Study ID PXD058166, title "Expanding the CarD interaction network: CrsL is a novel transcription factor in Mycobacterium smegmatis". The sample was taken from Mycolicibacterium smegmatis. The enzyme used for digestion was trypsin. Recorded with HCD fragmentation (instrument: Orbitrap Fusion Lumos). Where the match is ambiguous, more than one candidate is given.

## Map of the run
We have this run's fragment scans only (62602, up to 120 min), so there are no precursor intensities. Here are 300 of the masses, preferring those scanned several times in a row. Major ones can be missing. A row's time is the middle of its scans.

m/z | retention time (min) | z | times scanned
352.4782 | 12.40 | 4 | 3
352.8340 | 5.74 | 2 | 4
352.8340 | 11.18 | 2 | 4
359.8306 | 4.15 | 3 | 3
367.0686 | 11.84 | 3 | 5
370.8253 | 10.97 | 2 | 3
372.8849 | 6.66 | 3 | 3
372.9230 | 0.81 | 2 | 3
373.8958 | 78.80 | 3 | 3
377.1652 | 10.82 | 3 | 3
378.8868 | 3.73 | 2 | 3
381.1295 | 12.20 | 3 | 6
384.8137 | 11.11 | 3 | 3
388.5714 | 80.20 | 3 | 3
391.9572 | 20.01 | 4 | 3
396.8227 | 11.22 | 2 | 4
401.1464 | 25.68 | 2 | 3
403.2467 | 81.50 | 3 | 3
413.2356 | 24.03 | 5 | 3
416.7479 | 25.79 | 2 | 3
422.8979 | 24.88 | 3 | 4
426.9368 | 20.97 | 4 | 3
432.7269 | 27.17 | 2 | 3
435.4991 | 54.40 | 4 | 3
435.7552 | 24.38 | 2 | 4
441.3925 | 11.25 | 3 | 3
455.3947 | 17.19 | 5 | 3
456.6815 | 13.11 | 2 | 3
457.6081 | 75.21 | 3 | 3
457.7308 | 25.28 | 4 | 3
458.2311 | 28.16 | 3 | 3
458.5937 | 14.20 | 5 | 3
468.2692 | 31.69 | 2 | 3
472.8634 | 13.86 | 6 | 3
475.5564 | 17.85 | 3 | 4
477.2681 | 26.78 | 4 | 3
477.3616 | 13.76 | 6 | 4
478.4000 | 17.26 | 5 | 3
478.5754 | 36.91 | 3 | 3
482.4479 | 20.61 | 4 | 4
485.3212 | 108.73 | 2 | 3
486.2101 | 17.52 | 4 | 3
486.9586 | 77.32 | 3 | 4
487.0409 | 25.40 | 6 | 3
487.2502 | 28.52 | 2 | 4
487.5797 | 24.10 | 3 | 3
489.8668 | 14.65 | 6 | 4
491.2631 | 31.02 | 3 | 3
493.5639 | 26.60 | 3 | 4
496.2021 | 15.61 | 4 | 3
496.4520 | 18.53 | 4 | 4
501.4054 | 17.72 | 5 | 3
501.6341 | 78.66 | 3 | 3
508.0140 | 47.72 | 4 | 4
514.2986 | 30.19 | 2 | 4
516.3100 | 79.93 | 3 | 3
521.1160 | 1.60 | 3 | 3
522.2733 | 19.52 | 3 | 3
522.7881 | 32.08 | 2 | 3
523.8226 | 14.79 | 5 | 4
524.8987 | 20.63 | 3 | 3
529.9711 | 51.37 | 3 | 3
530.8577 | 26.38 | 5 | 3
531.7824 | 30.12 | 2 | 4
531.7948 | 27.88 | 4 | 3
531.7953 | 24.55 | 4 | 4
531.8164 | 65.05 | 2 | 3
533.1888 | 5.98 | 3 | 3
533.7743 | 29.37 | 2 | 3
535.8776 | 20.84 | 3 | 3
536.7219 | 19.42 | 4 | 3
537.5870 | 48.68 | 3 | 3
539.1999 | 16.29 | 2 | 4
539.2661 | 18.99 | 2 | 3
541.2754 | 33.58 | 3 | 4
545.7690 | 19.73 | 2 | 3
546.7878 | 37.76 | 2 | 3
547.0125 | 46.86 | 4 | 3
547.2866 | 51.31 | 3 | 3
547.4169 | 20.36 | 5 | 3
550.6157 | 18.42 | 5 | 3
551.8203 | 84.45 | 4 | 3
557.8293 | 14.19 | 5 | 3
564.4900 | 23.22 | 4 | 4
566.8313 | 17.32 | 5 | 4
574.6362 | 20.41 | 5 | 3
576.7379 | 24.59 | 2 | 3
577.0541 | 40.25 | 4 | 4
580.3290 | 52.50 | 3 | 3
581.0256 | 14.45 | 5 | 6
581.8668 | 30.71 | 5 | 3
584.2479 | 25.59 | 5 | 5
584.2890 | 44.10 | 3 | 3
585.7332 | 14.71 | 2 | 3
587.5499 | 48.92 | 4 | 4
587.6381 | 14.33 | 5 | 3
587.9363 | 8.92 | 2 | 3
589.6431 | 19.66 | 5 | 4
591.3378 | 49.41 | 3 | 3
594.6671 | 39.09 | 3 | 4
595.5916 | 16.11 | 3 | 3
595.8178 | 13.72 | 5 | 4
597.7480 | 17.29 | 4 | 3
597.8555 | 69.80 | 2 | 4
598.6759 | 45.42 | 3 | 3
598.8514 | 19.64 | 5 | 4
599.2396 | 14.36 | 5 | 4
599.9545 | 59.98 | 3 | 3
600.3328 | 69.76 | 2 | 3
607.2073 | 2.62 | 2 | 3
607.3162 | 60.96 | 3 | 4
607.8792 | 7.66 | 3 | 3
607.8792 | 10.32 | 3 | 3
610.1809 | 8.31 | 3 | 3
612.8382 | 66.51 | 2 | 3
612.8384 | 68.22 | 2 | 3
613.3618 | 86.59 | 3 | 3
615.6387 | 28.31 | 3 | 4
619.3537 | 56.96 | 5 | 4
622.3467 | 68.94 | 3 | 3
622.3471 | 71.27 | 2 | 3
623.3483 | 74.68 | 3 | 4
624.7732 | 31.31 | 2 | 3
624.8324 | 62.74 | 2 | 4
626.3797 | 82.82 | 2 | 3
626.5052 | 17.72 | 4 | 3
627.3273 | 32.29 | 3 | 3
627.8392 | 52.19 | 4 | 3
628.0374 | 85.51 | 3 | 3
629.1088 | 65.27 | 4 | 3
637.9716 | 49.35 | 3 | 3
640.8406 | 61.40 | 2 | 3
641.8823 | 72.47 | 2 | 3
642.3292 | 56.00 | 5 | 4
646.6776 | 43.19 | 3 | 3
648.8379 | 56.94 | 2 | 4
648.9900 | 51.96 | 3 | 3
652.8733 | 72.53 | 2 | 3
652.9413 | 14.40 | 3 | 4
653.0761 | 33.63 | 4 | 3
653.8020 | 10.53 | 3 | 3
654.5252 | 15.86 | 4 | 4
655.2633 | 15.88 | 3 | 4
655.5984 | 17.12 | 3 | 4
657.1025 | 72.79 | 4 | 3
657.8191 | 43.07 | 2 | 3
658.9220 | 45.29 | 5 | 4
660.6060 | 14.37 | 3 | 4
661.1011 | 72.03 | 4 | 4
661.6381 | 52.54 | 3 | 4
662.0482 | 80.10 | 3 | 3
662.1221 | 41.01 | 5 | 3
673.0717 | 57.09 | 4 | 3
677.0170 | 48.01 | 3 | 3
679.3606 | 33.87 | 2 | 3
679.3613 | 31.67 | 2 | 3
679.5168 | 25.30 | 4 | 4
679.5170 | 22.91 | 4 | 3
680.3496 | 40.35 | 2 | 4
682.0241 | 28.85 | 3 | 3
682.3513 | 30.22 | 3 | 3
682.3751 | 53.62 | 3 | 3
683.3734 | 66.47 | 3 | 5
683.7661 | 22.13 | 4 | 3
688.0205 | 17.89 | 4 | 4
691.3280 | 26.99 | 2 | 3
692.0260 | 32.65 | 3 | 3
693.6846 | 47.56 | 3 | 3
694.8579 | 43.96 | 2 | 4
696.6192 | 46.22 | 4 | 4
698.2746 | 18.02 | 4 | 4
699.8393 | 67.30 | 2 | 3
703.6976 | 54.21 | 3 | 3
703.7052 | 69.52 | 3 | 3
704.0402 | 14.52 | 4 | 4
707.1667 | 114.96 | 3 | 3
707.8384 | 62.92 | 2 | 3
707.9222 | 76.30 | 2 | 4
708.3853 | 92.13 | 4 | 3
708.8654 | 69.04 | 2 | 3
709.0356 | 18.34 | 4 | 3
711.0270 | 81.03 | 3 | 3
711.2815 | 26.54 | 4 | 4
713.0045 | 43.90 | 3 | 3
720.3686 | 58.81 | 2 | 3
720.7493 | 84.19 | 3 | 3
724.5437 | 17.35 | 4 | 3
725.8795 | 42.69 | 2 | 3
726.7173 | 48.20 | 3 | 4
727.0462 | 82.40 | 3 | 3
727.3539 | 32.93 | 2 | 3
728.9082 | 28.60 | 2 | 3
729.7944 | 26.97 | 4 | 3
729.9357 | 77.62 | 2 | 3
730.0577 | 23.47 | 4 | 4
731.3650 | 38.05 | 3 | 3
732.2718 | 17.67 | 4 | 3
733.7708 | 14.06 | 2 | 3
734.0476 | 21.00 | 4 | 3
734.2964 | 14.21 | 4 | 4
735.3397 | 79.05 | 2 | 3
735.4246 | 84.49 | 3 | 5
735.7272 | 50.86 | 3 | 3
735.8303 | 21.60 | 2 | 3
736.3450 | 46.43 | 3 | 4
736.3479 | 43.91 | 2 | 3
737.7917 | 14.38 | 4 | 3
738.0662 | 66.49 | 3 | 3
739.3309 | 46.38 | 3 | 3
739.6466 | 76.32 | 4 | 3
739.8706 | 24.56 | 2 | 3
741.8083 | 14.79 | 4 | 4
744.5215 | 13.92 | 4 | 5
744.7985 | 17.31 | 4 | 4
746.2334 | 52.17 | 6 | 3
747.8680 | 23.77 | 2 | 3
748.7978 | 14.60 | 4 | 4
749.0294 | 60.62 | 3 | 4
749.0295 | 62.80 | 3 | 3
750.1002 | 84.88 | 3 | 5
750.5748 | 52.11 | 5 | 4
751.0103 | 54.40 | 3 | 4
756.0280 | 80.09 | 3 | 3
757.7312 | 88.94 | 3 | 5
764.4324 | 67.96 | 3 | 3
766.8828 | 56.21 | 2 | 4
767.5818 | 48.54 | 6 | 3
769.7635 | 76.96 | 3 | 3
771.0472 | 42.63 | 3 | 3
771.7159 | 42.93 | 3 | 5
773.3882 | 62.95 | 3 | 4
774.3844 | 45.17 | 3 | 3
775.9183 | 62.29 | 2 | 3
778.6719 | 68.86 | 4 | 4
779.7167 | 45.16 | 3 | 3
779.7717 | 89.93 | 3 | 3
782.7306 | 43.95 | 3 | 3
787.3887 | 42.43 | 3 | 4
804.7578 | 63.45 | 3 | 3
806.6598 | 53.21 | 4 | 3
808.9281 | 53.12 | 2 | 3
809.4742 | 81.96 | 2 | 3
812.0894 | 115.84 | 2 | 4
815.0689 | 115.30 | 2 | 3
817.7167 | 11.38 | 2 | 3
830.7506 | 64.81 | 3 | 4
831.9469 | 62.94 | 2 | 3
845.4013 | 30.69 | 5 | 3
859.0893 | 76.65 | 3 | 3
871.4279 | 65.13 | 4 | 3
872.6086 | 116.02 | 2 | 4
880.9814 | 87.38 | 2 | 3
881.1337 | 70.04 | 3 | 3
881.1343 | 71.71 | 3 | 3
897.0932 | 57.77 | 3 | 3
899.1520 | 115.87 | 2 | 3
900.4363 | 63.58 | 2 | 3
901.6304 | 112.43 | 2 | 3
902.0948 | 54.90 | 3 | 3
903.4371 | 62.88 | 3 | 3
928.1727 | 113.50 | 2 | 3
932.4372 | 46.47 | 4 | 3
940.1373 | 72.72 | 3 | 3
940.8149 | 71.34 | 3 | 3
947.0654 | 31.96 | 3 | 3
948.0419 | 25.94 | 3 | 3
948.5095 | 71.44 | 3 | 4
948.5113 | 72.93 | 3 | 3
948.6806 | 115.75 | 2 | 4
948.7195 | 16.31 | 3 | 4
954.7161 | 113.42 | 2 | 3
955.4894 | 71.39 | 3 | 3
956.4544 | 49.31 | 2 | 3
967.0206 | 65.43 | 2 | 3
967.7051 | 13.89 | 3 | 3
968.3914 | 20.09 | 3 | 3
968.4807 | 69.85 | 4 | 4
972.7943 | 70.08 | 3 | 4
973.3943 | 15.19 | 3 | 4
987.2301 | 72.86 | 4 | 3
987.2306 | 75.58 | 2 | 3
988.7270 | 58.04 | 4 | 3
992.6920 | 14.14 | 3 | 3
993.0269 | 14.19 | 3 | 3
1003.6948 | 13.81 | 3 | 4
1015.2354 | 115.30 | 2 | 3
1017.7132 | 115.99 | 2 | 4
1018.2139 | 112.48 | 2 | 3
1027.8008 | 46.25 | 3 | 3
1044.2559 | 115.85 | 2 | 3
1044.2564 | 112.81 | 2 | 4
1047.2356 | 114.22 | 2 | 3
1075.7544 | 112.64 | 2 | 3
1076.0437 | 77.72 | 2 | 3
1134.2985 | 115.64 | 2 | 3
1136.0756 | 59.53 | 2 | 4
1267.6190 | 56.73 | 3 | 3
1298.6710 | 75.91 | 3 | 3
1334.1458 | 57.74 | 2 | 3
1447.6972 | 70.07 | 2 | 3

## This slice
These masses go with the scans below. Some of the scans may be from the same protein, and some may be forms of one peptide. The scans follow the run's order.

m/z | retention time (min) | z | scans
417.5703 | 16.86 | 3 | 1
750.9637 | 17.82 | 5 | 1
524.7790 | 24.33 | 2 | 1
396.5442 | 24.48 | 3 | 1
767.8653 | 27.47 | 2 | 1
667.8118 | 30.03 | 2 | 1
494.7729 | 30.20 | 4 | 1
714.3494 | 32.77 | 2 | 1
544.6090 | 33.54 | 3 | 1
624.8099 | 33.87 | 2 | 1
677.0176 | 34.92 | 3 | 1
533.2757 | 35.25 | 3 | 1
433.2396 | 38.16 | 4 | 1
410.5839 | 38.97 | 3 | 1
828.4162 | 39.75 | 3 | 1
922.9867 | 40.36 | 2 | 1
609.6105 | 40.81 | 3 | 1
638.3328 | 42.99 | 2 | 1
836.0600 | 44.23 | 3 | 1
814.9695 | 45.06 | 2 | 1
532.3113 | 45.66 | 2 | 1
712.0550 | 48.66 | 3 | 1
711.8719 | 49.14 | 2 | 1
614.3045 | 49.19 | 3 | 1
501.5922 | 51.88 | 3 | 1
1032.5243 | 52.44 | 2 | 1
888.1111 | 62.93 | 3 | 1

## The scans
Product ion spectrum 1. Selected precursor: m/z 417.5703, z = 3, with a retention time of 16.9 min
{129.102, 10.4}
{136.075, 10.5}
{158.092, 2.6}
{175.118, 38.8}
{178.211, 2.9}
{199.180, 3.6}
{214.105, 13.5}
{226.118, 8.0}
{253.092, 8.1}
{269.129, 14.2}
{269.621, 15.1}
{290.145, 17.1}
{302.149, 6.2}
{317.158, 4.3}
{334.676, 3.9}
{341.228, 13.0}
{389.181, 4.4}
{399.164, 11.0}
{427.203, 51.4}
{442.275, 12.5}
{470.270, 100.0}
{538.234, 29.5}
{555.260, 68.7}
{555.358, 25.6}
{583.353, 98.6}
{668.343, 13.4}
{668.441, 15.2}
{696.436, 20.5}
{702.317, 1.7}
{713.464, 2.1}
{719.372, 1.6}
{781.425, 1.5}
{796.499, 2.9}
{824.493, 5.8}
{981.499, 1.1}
Call: QRLLDVVHDR
Posterior probability: 30%
Fragment matches:
y3 427.203
y1 175.118
y2 290.145
y3^2+ 214.105
b7 824.493
a7 796.499
y1-NH3 158.092

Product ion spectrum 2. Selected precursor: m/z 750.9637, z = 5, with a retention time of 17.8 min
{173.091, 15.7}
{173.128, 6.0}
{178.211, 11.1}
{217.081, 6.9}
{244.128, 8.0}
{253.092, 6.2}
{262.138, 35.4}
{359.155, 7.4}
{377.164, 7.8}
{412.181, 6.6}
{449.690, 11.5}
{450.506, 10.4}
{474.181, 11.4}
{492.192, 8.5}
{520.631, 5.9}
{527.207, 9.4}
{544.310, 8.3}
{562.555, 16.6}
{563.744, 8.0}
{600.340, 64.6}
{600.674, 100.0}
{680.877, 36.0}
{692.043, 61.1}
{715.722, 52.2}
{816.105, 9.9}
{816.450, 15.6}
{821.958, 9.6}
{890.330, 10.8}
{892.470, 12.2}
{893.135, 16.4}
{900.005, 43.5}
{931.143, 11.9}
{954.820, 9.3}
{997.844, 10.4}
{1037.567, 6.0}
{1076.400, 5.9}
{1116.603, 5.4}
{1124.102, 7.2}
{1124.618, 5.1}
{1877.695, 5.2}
Call: TAADDASEEADGGDTVTASSTPAAAKPAPGARPARPSGAR
Posterior probability: 90%
Fragment matches:
y19^3+ isotope 600.674
y19^3+ 600.340
y22^3+ 692.043
y23^3+ 715.722
y19^2+ 900.005
y14^2+ 680.877
b2 173.091
y29^3+ 892.470
b5 474.181
b9 890.330
y26^3+ 816.105
b6-H2O 527.207
y17^3+ 544.310
b3 244.128
b4 359.155
SE internal 217.081
y22^2+ 1037.567
b11 1076.400
y16^3+ 520.631

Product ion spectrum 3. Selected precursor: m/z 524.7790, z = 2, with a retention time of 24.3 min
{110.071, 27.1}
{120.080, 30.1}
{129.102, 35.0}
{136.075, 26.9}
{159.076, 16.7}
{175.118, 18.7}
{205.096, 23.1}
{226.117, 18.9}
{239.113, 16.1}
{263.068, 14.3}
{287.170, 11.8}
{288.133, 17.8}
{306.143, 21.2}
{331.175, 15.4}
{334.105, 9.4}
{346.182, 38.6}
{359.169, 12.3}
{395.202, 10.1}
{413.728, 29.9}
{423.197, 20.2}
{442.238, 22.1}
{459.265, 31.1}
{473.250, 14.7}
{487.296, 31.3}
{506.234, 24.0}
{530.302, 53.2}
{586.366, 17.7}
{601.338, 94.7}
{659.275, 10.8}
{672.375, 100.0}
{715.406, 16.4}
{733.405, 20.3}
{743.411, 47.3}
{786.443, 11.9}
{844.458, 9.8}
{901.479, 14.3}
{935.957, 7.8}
Call: FGTAAAALGNR
Posterior probability: 99%
Fragment matches:
y7 672.375
y6 601.338
y5 530.302
y8 743.411
y3 346.182
y4 459.265
imm. F 120.080
y9-H2O^2+ 413.728
b2 205.096
y4-NH3 442.238
b3 306.143
y1 175.118
b3-H2O 288.133
GT internal 159.076
y10 901.479
b4-H2O 359.169
y9 844.458

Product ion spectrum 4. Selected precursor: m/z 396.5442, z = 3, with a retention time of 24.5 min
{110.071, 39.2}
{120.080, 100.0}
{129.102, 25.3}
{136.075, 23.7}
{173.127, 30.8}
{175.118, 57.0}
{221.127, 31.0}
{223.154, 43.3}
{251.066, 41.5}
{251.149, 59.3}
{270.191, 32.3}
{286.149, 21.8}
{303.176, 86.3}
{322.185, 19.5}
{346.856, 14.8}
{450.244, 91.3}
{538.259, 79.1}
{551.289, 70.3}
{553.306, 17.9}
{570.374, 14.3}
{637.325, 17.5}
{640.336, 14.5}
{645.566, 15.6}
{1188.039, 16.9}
Call: HLATDVTFGAR
Posterior probability: 99%
Fragment matches:
imm. F 120.080
y4 450.244
y3 303.176
b5 538.259
y5 551.289
b2 251.149
y1 175.118
a2 223.154
imm. H 110.071
y3-NH3 286.149
b3 322.185
b6 637.325

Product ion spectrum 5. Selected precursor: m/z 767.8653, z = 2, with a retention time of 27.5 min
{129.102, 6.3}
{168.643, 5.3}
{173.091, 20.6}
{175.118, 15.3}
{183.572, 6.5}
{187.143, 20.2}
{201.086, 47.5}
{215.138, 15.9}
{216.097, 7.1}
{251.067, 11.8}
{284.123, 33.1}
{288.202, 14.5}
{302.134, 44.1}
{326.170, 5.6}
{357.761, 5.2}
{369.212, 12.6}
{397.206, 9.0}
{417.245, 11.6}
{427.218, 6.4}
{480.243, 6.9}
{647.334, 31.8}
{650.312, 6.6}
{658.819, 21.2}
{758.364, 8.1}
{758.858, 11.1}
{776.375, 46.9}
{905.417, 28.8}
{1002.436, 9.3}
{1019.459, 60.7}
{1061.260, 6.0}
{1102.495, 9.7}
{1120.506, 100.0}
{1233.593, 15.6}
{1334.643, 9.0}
Call: AETLTNEETEELR
Posterior probability: 99%
Fragment matches:
y9 1120.506
y8 1019.459
b2 201.086
y6 776.375
b3 302.134
b3-H2O 284.123
y5 647.334
y7 905.417
y11-H2O^2+ 658.819
a2 173.091
TL-CO internal 187.143
TL internal 215.138
y10 1233.593
y1 175.118
y2 288.202
y3 417.245
p-H2O^2+ 758.858
y9-H2O 1102.495
y8-NH3 1002.436
b4-H2O 397.206
y11 1334.643
y6-H2O 758.364
TN internal 216.097

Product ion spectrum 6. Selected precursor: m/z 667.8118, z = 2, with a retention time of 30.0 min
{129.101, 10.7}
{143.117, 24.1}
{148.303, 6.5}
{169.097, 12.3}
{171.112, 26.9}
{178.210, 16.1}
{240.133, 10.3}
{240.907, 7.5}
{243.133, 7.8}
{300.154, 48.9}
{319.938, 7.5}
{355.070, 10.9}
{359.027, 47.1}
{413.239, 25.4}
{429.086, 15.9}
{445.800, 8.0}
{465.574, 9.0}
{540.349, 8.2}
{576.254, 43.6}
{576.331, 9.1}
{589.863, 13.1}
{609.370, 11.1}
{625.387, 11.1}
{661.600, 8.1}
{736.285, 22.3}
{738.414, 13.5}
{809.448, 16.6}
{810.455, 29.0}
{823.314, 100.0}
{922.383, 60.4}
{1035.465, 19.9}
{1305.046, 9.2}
Call: GLEIVSC[Carbamidomethyl]PSC[Carbamidomethyl]GR
Posterior probability: 99%
Fragment matches:
y7 823.314
y8 922.383
b3 300.154
y5 576.254
b2 171.112
b4 413.239
a2 143.117
y6 736.285
y9 1035.465
LE internal 243.133

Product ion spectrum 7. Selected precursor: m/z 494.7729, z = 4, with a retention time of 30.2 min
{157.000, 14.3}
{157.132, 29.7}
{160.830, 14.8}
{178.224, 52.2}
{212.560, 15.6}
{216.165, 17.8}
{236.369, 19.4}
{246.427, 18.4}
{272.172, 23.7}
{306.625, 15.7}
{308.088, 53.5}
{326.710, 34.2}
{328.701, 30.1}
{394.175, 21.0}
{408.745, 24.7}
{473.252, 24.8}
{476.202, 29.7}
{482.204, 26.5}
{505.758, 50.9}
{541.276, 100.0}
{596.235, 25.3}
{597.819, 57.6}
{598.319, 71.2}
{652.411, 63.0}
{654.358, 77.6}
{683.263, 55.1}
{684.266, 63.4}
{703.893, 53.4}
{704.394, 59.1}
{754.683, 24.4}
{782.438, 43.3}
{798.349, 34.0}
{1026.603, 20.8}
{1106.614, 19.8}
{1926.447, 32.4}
Call: LADNGVVLIASSHDVGRPR
Posterior probability: 90%
Fragment matches:
y10^2+ 541.276
y12^2+ 654.358
y11^2+ isotope 598.319
y13^2+ isotope 704.394
y11^2+ 597.819
y13^2+ 703.893
y9^2+ 505.758
b8 782.438
a2 157.132
y2 272.172
Probable co-eluting peptide: C[Carbamidomethyl]LKAPILSDSSC[Carbamidomethyl]K/3 at m/z 493.58, with y3 394.175, b4 473.252, y5 596.235, y6 683.263

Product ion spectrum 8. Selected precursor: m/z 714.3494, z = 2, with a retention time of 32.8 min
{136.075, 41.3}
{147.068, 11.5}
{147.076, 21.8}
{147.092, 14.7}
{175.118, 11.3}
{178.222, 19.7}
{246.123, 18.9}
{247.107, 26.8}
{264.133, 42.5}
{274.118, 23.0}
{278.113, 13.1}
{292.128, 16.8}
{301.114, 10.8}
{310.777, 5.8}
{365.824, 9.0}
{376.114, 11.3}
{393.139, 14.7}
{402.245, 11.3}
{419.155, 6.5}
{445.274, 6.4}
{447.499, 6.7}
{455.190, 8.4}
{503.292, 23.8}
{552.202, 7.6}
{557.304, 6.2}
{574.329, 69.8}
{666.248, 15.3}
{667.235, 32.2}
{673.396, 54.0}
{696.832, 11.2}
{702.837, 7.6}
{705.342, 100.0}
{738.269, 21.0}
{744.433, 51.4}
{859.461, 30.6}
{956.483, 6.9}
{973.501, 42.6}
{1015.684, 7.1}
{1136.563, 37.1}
Call: QYYNDAVATLNR
Posterior probability: 99%
Fragment matches:
p-H2O^2+ 705.342
y5 574.329
y6 673.396
y7 744.433
y9 973.501
a2 264.133
imm. Y 136.075
y10 1136.563
b5-NH3 667.235
y8 859.461
y4 503.292
b2-H2O 274.118
b6-NH3 738.269
b2 292.128
b5-H2O 666.248
YND internal 393.139
YN internal 278.113
y3 402.245
y1 175.118
NDA internal 301.114
b3 455.190
b4-NH3 552.202
y9-NH3 956.483
y5-NH3 557.304

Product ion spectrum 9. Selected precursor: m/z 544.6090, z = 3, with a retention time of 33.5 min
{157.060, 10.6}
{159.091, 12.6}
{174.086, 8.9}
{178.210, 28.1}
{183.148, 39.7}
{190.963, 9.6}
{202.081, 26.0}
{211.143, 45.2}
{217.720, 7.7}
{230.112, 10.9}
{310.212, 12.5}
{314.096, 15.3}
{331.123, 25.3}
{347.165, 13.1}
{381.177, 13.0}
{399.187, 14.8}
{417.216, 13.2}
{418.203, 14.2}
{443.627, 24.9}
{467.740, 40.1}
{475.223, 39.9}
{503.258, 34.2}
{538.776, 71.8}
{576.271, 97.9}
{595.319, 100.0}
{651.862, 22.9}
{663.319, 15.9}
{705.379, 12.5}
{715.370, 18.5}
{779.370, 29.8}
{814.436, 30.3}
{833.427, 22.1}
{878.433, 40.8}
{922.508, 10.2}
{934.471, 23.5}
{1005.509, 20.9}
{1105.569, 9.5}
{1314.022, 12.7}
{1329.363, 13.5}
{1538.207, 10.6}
Call: TKDWLQNGLTGAGRD
Posterior probability: 90%
Fragment matches:
y6 576.271
y5 475.223
b13-NH3^2+ 663.319
y4 418.203
y3 347.165
imm. W 159.091
y3^2+ 174.086
Probable co-eluting peptide: SNEILAATGIDKNMR/3 at m/z 544.95, with b2 202.081, b3 331.123, y7 833.427, y8 934.471, y9 1005.509

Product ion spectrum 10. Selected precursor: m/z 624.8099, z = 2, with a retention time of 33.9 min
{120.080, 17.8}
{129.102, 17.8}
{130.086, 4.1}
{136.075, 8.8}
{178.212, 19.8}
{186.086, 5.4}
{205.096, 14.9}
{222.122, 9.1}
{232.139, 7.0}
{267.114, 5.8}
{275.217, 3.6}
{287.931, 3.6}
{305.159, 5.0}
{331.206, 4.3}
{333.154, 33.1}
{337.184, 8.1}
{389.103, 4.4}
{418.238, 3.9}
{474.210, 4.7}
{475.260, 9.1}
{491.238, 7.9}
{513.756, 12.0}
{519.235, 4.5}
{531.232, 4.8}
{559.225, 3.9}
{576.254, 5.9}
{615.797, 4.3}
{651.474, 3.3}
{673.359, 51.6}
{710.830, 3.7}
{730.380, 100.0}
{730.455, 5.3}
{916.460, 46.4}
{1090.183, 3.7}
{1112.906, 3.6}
Call: FGQWGPTGSVGR
Posterior probability: 99%
Fragment matches:
y8 730.380
y7 673.359
y9 916.460
b3 333.154
imm. F 120.080
b2 205.096
y10-H2O^2+ 513.756
y5 475.260
y7^2+ 337.184
a4 491.238
y2 232.139
b5 576.254
GQ internal 186.086
a3 305.159
b4 519.235
y3 331.206
p-H2O^2+ 615.797
y4 418.238
b5-NH3 559.225

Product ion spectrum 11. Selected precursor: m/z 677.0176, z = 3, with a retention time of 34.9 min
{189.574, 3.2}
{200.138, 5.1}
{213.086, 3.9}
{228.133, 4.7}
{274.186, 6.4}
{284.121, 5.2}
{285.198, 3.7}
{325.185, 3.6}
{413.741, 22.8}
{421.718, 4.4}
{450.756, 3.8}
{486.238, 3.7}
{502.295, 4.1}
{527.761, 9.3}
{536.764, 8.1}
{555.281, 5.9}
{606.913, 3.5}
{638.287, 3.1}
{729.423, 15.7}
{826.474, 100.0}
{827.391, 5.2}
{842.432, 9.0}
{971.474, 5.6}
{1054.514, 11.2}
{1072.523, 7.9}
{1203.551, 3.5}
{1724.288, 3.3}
Call: NLDKGTAAAETMPGGIVEVR
Posterior probability: 90%
Fragment matches:
y8 826.474
y8^2+ 413.741
y7 729.423
b11-H2O 1054.514
b11-H2O^2+ 527.761
b9 842.432
b11^2+ 536.764
b11 1072.523
y2 274.186
b10 971.474
a2 200.138
b2 228.133
b9^2+ 421.718
y4 502.295
b10^2+ 486.238
PGGI internal 325.185
b12 1203.551

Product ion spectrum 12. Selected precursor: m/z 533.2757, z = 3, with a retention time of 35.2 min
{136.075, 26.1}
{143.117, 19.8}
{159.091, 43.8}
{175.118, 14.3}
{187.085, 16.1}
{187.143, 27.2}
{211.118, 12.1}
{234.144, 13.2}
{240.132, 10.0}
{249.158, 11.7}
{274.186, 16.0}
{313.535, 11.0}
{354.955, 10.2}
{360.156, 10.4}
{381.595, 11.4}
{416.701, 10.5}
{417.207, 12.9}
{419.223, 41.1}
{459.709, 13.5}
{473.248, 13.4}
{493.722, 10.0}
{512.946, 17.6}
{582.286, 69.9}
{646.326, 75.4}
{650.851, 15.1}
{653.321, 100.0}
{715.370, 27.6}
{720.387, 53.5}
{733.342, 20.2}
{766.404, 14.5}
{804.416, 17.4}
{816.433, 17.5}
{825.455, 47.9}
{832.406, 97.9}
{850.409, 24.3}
Call: ARPYSAWLAYGQSK
Posterior probability: 90%
Fragment matches:
y6 653.321
b7 832.406
b6 646.326
y5 582.286
imm. W 159.091
y4 419.223
imm. Y 136.075
a7 804.416
y7 766.404
b8^2+ 473.248
y2 234.144
b2-NH3 211.118

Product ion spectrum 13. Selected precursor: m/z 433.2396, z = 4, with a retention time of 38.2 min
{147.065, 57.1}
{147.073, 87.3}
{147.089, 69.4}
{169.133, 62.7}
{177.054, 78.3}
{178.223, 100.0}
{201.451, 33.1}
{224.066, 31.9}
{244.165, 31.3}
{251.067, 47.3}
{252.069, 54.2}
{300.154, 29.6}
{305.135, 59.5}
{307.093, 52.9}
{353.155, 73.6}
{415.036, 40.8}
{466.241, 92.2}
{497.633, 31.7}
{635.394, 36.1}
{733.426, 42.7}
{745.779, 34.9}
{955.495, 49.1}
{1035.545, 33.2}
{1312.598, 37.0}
Call: HSQIPVIADIHFQPK
Posterior probability: 90%
Fragment matches:
b4 466.241
b3 353.155
y8 955.495
y2 244.165

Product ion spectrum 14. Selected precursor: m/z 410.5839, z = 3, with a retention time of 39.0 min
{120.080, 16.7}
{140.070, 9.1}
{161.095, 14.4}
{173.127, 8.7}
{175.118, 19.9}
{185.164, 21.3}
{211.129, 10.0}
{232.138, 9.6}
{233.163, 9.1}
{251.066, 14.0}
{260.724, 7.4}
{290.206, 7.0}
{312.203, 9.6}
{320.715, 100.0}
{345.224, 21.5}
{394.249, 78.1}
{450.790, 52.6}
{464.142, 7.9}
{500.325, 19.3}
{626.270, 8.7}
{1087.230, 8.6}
Call: ETVLFPIVRR
Posterior probability: 98%
Fragment matches:
y5^2+ 320.715
y6^2+ 394.249
y7^2+ 450.790
y1 175.118
y8^2+ 500.325
imm. F 120.080
y5-NH3^2+ 312.203

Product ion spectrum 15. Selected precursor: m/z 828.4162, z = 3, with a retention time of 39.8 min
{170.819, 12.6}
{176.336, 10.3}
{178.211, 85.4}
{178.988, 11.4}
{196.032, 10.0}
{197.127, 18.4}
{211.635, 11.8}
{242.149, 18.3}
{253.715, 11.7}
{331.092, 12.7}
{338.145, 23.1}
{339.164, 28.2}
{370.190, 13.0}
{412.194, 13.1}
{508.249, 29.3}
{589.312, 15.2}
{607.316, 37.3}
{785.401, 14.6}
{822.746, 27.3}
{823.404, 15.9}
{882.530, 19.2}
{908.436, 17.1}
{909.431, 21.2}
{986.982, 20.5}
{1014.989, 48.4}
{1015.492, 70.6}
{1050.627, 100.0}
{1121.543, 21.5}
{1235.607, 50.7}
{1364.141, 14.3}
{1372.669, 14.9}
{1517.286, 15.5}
Call: QLNVGGVGIGSEHPIAVQSMC[Carbamidomethyl]TTK
Posterior probability: 60%
Fragment matches:
y20^2+ isotope 1015.492
y11 1235.607
y20^2+ 1014.989
b3-NH3 339.164
p-NH3^3+ 822.746
y22^2+ 1121.543
b2 242.149
y17^2+ 908.436
y12 1372.669

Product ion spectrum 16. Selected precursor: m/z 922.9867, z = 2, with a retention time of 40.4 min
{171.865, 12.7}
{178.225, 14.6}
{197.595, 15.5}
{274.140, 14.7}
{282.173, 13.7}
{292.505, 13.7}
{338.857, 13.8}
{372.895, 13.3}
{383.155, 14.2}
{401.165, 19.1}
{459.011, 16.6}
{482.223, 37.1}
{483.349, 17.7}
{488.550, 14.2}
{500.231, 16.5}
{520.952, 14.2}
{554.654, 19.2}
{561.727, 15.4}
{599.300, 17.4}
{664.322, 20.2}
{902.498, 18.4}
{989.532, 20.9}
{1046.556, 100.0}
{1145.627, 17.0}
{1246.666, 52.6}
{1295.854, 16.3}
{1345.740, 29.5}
Call: SPESVVTVGSGGSATLQIR
Posterior probability: 90%
Fragment matches:
y11 1046.556
y13 1246.666
b5-H2O 482.223
y14 1345.740
y10 989.532
b4 401.165
y9 902.498
b6 599.300
y12 1145.627
b5 500.231
b4-H2O 383.155

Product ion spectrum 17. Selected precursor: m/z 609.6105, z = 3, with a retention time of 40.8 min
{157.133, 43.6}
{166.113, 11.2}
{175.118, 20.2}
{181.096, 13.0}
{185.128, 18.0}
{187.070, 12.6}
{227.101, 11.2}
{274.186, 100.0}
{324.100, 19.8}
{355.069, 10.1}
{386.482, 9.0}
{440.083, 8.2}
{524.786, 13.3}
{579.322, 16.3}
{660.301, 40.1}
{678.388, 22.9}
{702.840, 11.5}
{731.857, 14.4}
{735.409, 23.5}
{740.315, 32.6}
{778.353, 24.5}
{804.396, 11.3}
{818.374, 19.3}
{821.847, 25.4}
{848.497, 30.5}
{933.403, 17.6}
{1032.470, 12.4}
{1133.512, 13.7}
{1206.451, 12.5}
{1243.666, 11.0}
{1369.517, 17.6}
Call: ALYC[Carbamidomethyl]WTVDHYEDVR
Posterior probability: 99%
Fragment matches:
y2 274.186
a2 157.133
y10^2+ 660.301
y11^2+ 740.315
y12^2+ 821.847
y1 175.118
YC[Carbamidomethyl] internal 324.100
y6 818.374
b2 185.128
y7 933.403
y9 1133.512
y8 1032.470

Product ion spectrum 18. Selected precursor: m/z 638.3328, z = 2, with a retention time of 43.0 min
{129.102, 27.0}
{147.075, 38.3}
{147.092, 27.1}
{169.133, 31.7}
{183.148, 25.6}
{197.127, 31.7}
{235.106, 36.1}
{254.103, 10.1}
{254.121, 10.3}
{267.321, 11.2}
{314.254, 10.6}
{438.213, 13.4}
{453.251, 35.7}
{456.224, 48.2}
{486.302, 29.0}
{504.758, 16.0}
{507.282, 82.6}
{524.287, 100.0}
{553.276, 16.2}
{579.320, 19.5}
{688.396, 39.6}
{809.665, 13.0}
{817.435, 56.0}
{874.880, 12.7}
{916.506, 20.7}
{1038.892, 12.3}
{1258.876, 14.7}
Call: DFPVETTPLTR
Posterior probability: 99%
Fragment matches:
y9^2+ 507.282
y7 817.435
y6 688.396
a2 235.106
y4 486.302
y8 916.506

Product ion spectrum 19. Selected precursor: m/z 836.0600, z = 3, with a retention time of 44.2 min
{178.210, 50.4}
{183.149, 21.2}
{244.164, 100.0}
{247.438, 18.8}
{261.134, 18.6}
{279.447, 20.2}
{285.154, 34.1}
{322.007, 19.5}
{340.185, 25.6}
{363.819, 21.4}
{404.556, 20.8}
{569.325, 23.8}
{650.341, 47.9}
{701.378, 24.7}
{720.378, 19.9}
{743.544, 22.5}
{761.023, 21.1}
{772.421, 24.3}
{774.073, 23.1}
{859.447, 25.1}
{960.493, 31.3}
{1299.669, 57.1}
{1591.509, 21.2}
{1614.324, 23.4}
Call: DDDTTSTAVEATPIETSADSAALPK
Posterior probability: 90%
Fragment matches:
y2 244.164
y13 1299.669
y13^2+ 650.341
y10 960.493
PIE internal 340.185
y9 859.447
y7 701.378
y8 772.421
y6-NH3 569.325

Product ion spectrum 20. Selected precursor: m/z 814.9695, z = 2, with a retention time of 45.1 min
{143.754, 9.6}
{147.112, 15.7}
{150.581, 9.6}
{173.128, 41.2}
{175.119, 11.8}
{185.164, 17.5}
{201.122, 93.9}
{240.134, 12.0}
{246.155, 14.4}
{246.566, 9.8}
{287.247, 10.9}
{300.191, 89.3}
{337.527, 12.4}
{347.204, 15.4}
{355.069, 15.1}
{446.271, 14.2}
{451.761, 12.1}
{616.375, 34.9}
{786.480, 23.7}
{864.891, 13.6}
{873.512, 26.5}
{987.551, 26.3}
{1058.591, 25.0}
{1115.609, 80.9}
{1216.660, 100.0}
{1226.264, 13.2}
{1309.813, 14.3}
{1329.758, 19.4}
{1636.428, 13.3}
Call: TVVITGANSGLGLVTAR
Posterior probability: 99%
Fragment matches:
y13 1216.660
b2 201.122
b3 300.191
y12 1115.609
a2 173.128
y6 616.375
y9 873.512
y10 987.551
y11 1058.591
y8 786.480
y3 347.204
y2 246.155
y4 446.271
y1 175.119

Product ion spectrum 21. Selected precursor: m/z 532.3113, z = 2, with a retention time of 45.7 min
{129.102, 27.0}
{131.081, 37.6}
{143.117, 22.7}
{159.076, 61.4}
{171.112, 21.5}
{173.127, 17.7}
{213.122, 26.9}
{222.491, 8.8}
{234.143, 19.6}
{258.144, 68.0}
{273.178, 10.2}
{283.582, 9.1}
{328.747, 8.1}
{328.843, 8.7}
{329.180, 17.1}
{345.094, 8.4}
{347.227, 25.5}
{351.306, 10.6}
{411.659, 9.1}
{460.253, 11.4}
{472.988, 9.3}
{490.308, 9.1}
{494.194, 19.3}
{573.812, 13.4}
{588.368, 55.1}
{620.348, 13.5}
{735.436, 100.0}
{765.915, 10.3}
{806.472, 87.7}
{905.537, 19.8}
Call: SAVAFGALLSK
Posterior probability: 99%
Fragment matches:
y7 735.436
y8 806.472
b3 258.144
b2 159.076
y6 588.368
a2 131.081
y1-H2O 129.102
y3 347.227
AV-CO internal 143.117
AV internal 171.112
y9 905.537
y2 234.143
b4 329.180

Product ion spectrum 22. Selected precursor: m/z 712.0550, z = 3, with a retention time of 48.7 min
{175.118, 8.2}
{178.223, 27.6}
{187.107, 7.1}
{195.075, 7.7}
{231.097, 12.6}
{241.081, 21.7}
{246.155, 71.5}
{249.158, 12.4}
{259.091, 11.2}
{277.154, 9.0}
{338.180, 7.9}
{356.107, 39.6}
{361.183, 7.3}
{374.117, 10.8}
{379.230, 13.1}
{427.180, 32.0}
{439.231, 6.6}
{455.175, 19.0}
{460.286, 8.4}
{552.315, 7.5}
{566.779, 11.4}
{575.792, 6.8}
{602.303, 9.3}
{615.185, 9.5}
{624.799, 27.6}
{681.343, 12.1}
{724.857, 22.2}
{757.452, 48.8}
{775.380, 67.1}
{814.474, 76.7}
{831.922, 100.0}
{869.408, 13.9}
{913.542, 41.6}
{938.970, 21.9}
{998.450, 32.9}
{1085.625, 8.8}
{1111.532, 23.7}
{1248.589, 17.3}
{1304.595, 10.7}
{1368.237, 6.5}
Call: YLGGSAATTVGATAVGPSIATLR
Posterior probability: 90%
Fragment matches:
y8 814.474
y7 757.452
y9 913.542
y7^2+ 379.230
a2 249.158
b2 277.154
y11 1085.625
y4 460.286
y1 175.118

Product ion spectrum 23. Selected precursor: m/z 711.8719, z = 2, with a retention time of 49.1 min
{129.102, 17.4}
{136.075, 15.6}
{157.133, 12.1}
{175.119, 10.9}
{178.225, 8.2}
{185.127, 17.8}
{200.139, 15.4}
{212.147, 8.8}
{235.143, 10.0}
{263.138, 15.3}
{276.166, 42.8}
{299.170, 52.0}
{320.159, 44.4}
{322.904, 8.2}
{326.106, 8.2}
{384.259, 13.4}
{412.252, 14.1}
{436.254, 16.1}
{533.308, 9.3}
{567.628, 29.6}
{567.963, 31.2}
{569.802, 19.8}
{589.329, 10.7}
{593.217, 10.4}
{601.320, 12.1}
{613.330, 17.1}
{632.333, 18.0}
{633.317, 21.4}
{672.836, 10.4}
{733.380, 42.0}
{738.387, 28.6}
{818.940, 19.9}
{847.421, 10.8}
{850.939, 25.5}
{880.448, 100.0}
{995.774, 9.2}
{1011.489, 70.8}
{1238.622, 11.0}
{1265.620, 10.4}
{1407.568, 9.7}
Call: LANLMFTSELQR
Posterior probability: 99%
Fragment matches:
y7 880.448
y8 1011.489
b3 299.170
y6 733.380
y5 632.333
b2 185.127
b4 412.252
a4 384.259
a2 157.133
y10 1238.622
y1 175.119

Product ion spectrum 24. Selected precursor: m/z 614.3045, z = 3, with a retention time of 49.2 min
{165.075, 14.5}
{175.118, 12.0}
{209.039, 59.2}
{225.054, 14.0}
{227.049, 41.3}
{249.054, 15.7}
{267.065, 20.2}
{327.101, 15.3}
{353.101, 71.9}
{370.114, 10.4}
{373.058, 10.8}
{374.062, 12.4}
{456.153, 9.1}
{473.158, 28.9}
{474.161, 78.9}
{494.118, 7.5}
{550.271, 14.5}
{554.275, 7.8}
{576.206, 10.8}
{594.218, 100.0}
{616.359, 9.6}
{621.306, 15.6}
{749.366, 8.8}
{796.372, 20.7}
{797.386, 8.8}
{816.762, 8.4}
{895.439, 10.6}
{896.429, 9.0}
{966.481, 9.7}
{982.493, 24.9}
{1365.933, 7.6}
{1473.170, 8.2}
Call: TFAEQANLAVNQTFMR
Posterior probability: 90%
Fragment matches:
y6 796.372
y1 175.118
y7 895.439
y8 966.481
y4 554.275
Probable co-eluting peptide: SISISVAGGGGGFGAAGGFGGR/3 at m/z 613.64, with y6 550.271, y7 621.306, y9 749.366, y10 896.429

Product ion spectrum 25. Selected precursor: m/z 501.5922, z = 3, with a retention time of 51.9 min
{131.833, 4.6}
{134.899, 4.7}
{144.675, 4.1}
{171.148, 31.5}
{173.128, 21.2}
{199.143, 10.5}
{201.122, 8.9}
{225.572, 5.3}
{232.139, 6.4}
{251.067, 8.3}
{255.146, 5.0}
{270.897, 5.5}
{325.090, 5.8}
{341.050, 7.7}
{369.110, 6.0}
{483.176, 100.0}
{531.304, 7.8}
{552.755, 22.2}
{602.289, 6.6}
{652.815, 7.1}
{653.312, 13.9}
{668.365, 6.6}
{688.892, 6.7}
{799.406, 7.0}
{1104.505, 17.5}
Call: VVTVSSMMHWIGR
Posterior probability: 99%
Fragment matches:
a2 171.148
y9^2+ 552.755
y9 1104.505
b2 199.143
y4 531.304
y11^2+ 652.815
y6 799.406
y5 668.365
y10^2+ 602.289
y2 232.139

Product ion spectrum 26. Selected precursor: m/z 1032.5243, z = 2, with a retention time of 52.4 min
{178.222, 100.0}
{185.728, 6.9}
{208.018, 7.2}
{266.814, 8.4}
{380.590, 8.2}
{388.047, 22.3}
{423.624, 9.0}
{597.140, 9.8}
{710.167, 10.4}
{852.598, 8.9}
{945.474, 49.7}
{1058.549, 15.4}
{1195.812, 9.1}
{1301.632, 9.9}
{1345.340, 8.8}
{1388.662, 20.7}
Call: QTLYAVSQDLPGDTFVGPR
Posterior probability: 60%
Fragment matches:
y9 945.474
b13 1388.662
y10 1058.549
y12 1301.632

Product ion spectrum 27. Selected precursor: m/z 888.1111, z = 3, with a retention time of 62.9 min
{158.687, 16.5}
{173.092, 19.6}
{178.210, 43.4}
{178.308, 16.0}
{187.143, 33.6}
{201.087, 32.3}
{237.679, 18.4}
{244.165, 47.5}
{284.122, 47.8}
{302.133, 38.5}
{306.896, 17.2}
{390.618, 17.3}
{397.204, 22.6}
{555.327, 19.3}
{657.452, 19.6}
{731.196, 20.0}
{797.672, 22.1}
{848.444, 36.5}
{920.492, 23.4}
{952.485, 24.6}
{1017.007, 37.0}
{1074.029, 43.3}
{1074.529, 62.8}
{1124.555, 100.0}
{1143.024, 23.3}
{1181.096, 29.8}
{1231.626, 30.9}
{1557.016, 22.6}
Call: AETLTNEETEELRNALFDTLQPK
Posterior probability: 90%
Fragment matches:
y19^2+ 1124.555
y18^2+ isotope 1074.529
b3-H2O 284.122
y2 244.165
y18^2+ 1074.029
b3 302.133
y17^2+ 1017.007
y7 848.444
b2 201.087
y21^2+ 1231.626
y20^2+ 1181.096
y16^2+ 952.485
b4-H2O 397.204
a2 173.092

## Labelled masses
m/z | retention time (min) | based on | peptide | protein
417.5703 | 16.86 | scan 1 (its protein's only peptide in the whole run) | QRLLDVVHDR (only a guess) | Uncharacterized protein (I7G9Q7), if the peptide is right (rests on one peptide)
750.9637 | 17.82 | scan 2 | TAADDASEEADGGDTVTASSTPAAAKPAPGARPARPSGAR | secF
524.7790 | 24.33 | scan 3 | FGTAAAALGNR | Retinol dehydrogenase 13 (A0R3D1)
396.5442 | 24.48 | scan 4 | HLATDVTFGAR | Retinol dehydrogenase 13 (A0R3D1)
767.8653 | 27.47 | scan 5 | AETLTNEETEELR | secF
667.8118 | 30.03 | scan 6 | GLEIVSC[Carbamidomethyl]PSC[Carbamidomethyl]GR | ispG
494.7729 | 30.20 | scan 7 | LADNGVVLIASSHDVGRPR | Clavaldehyde dehydrogenase (A0R1G3)
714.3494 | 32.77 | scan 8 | QYYNDAVATLNR | LemA protein (A0QWU1)
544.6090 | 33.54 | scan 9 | TKDWLQNGLTGAGRD | glpQ1
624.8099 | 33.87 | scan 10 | FGQWGPTGSVGR | Retinol dehydrogenase 13 (A0R3D1)
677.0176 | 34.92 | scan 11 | NLDKGTAAAETMPGGIVEVR | Retinol dehydrogenase 13 (A0R3D1)
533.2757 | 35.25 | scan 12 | ARPYSAWLAYGQSK | Retinol dehydrogenase 13 (A0R3D1)
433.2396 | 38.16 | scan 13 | HSQIPVIADIHFQPK | ispG
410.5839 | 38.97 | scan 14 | ETVLFPIVRR | lysS1
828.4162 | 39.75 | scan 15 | QLNVGGVGIGSEHPIAVQSMC[Carbamidomethyl]TTK (uncertain) | ispG, if the peptide is right
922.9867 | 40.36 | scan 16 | SPESVVTVGSGGSATLQIR | secF
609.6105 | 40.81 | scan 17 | ALYC[Carbamidomethyl]WTVDHYEDVR | glpQ1
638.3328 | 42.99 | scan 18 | DFPVETTPLTR | lysS1
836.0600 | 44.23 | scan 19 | DDDTTSTAVEATPIETSADSAALPK | secF
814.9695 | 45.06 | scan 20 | TVVITGANSGLGLVTAR | Retinol dehydrogenase 13 (A0R3D1)
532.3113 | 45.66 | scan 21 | SAVAFGALLSK | ispG
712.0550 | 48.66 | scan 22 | YLGGSAATTVGATAVGPSIATLR | glpQ1
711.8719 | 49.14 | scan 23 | LANLMFTSELQR | Retinol dehydrogenase 13 (A0R3D1)
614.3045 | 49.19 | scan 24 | TFAEQANLAVNQTFMR | secF
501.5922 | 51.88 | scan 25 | VVTVSSMMHWIGR | Retinol dehydrogenase 13 (A0R3D1)
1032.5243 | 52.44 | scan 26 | QTLYAVSQDLPGDTFVGPR (uncertain) | Retinol dehydrogenase 13 (A0R3D1), if the peptide is right
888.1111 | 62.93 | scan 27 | AETLTNEETEELRNALFDTLQPK | secF

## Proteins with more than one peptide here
- Scans 2, 5, 16, 19, 24 and 27: 6 peptides of Protein-export membrane protein SecF (secF, I7G111). These scans cover residues 17-41, 123-164, 281-296 and 380-419 of its 431 residues.
- Scans 3, 4, 10, 11, 12, 20, 23 and 25: 8 peptides of Retinol dehydrogenase 13 (MSMEG_5430, A0R3D1). These scans cover residues 16-32, 47-66, 133-145, 155-180, 211-232 and 252-263 of its 290 residues. Scan 26 may belong here too.
- Scans 6, 13 and 21: 3 peptides of 4-hydroxy-3-methylbut-2-en-1-yl diphosphate synthase (flavodoxin) (ispG, I7G6W8). These scans cover residues 88-102, 231-241 and 275-286 of its 388 residues. Scan 15 may belong here too.
- Scans 9, 17 and 22: 3 peptides of Glycerophosphoryl diester phosphodiesterase (glpQ1, I7GFR9). These scans cover residues 199-221, 236-249 and 267-281 of its 281 residues.
- Scans 14 and 18: 2 peptides of Lysine--tRNA ligase (lysS1, I7FU37). These scans cover residues 405-415 and 506-515 of its 518 residues.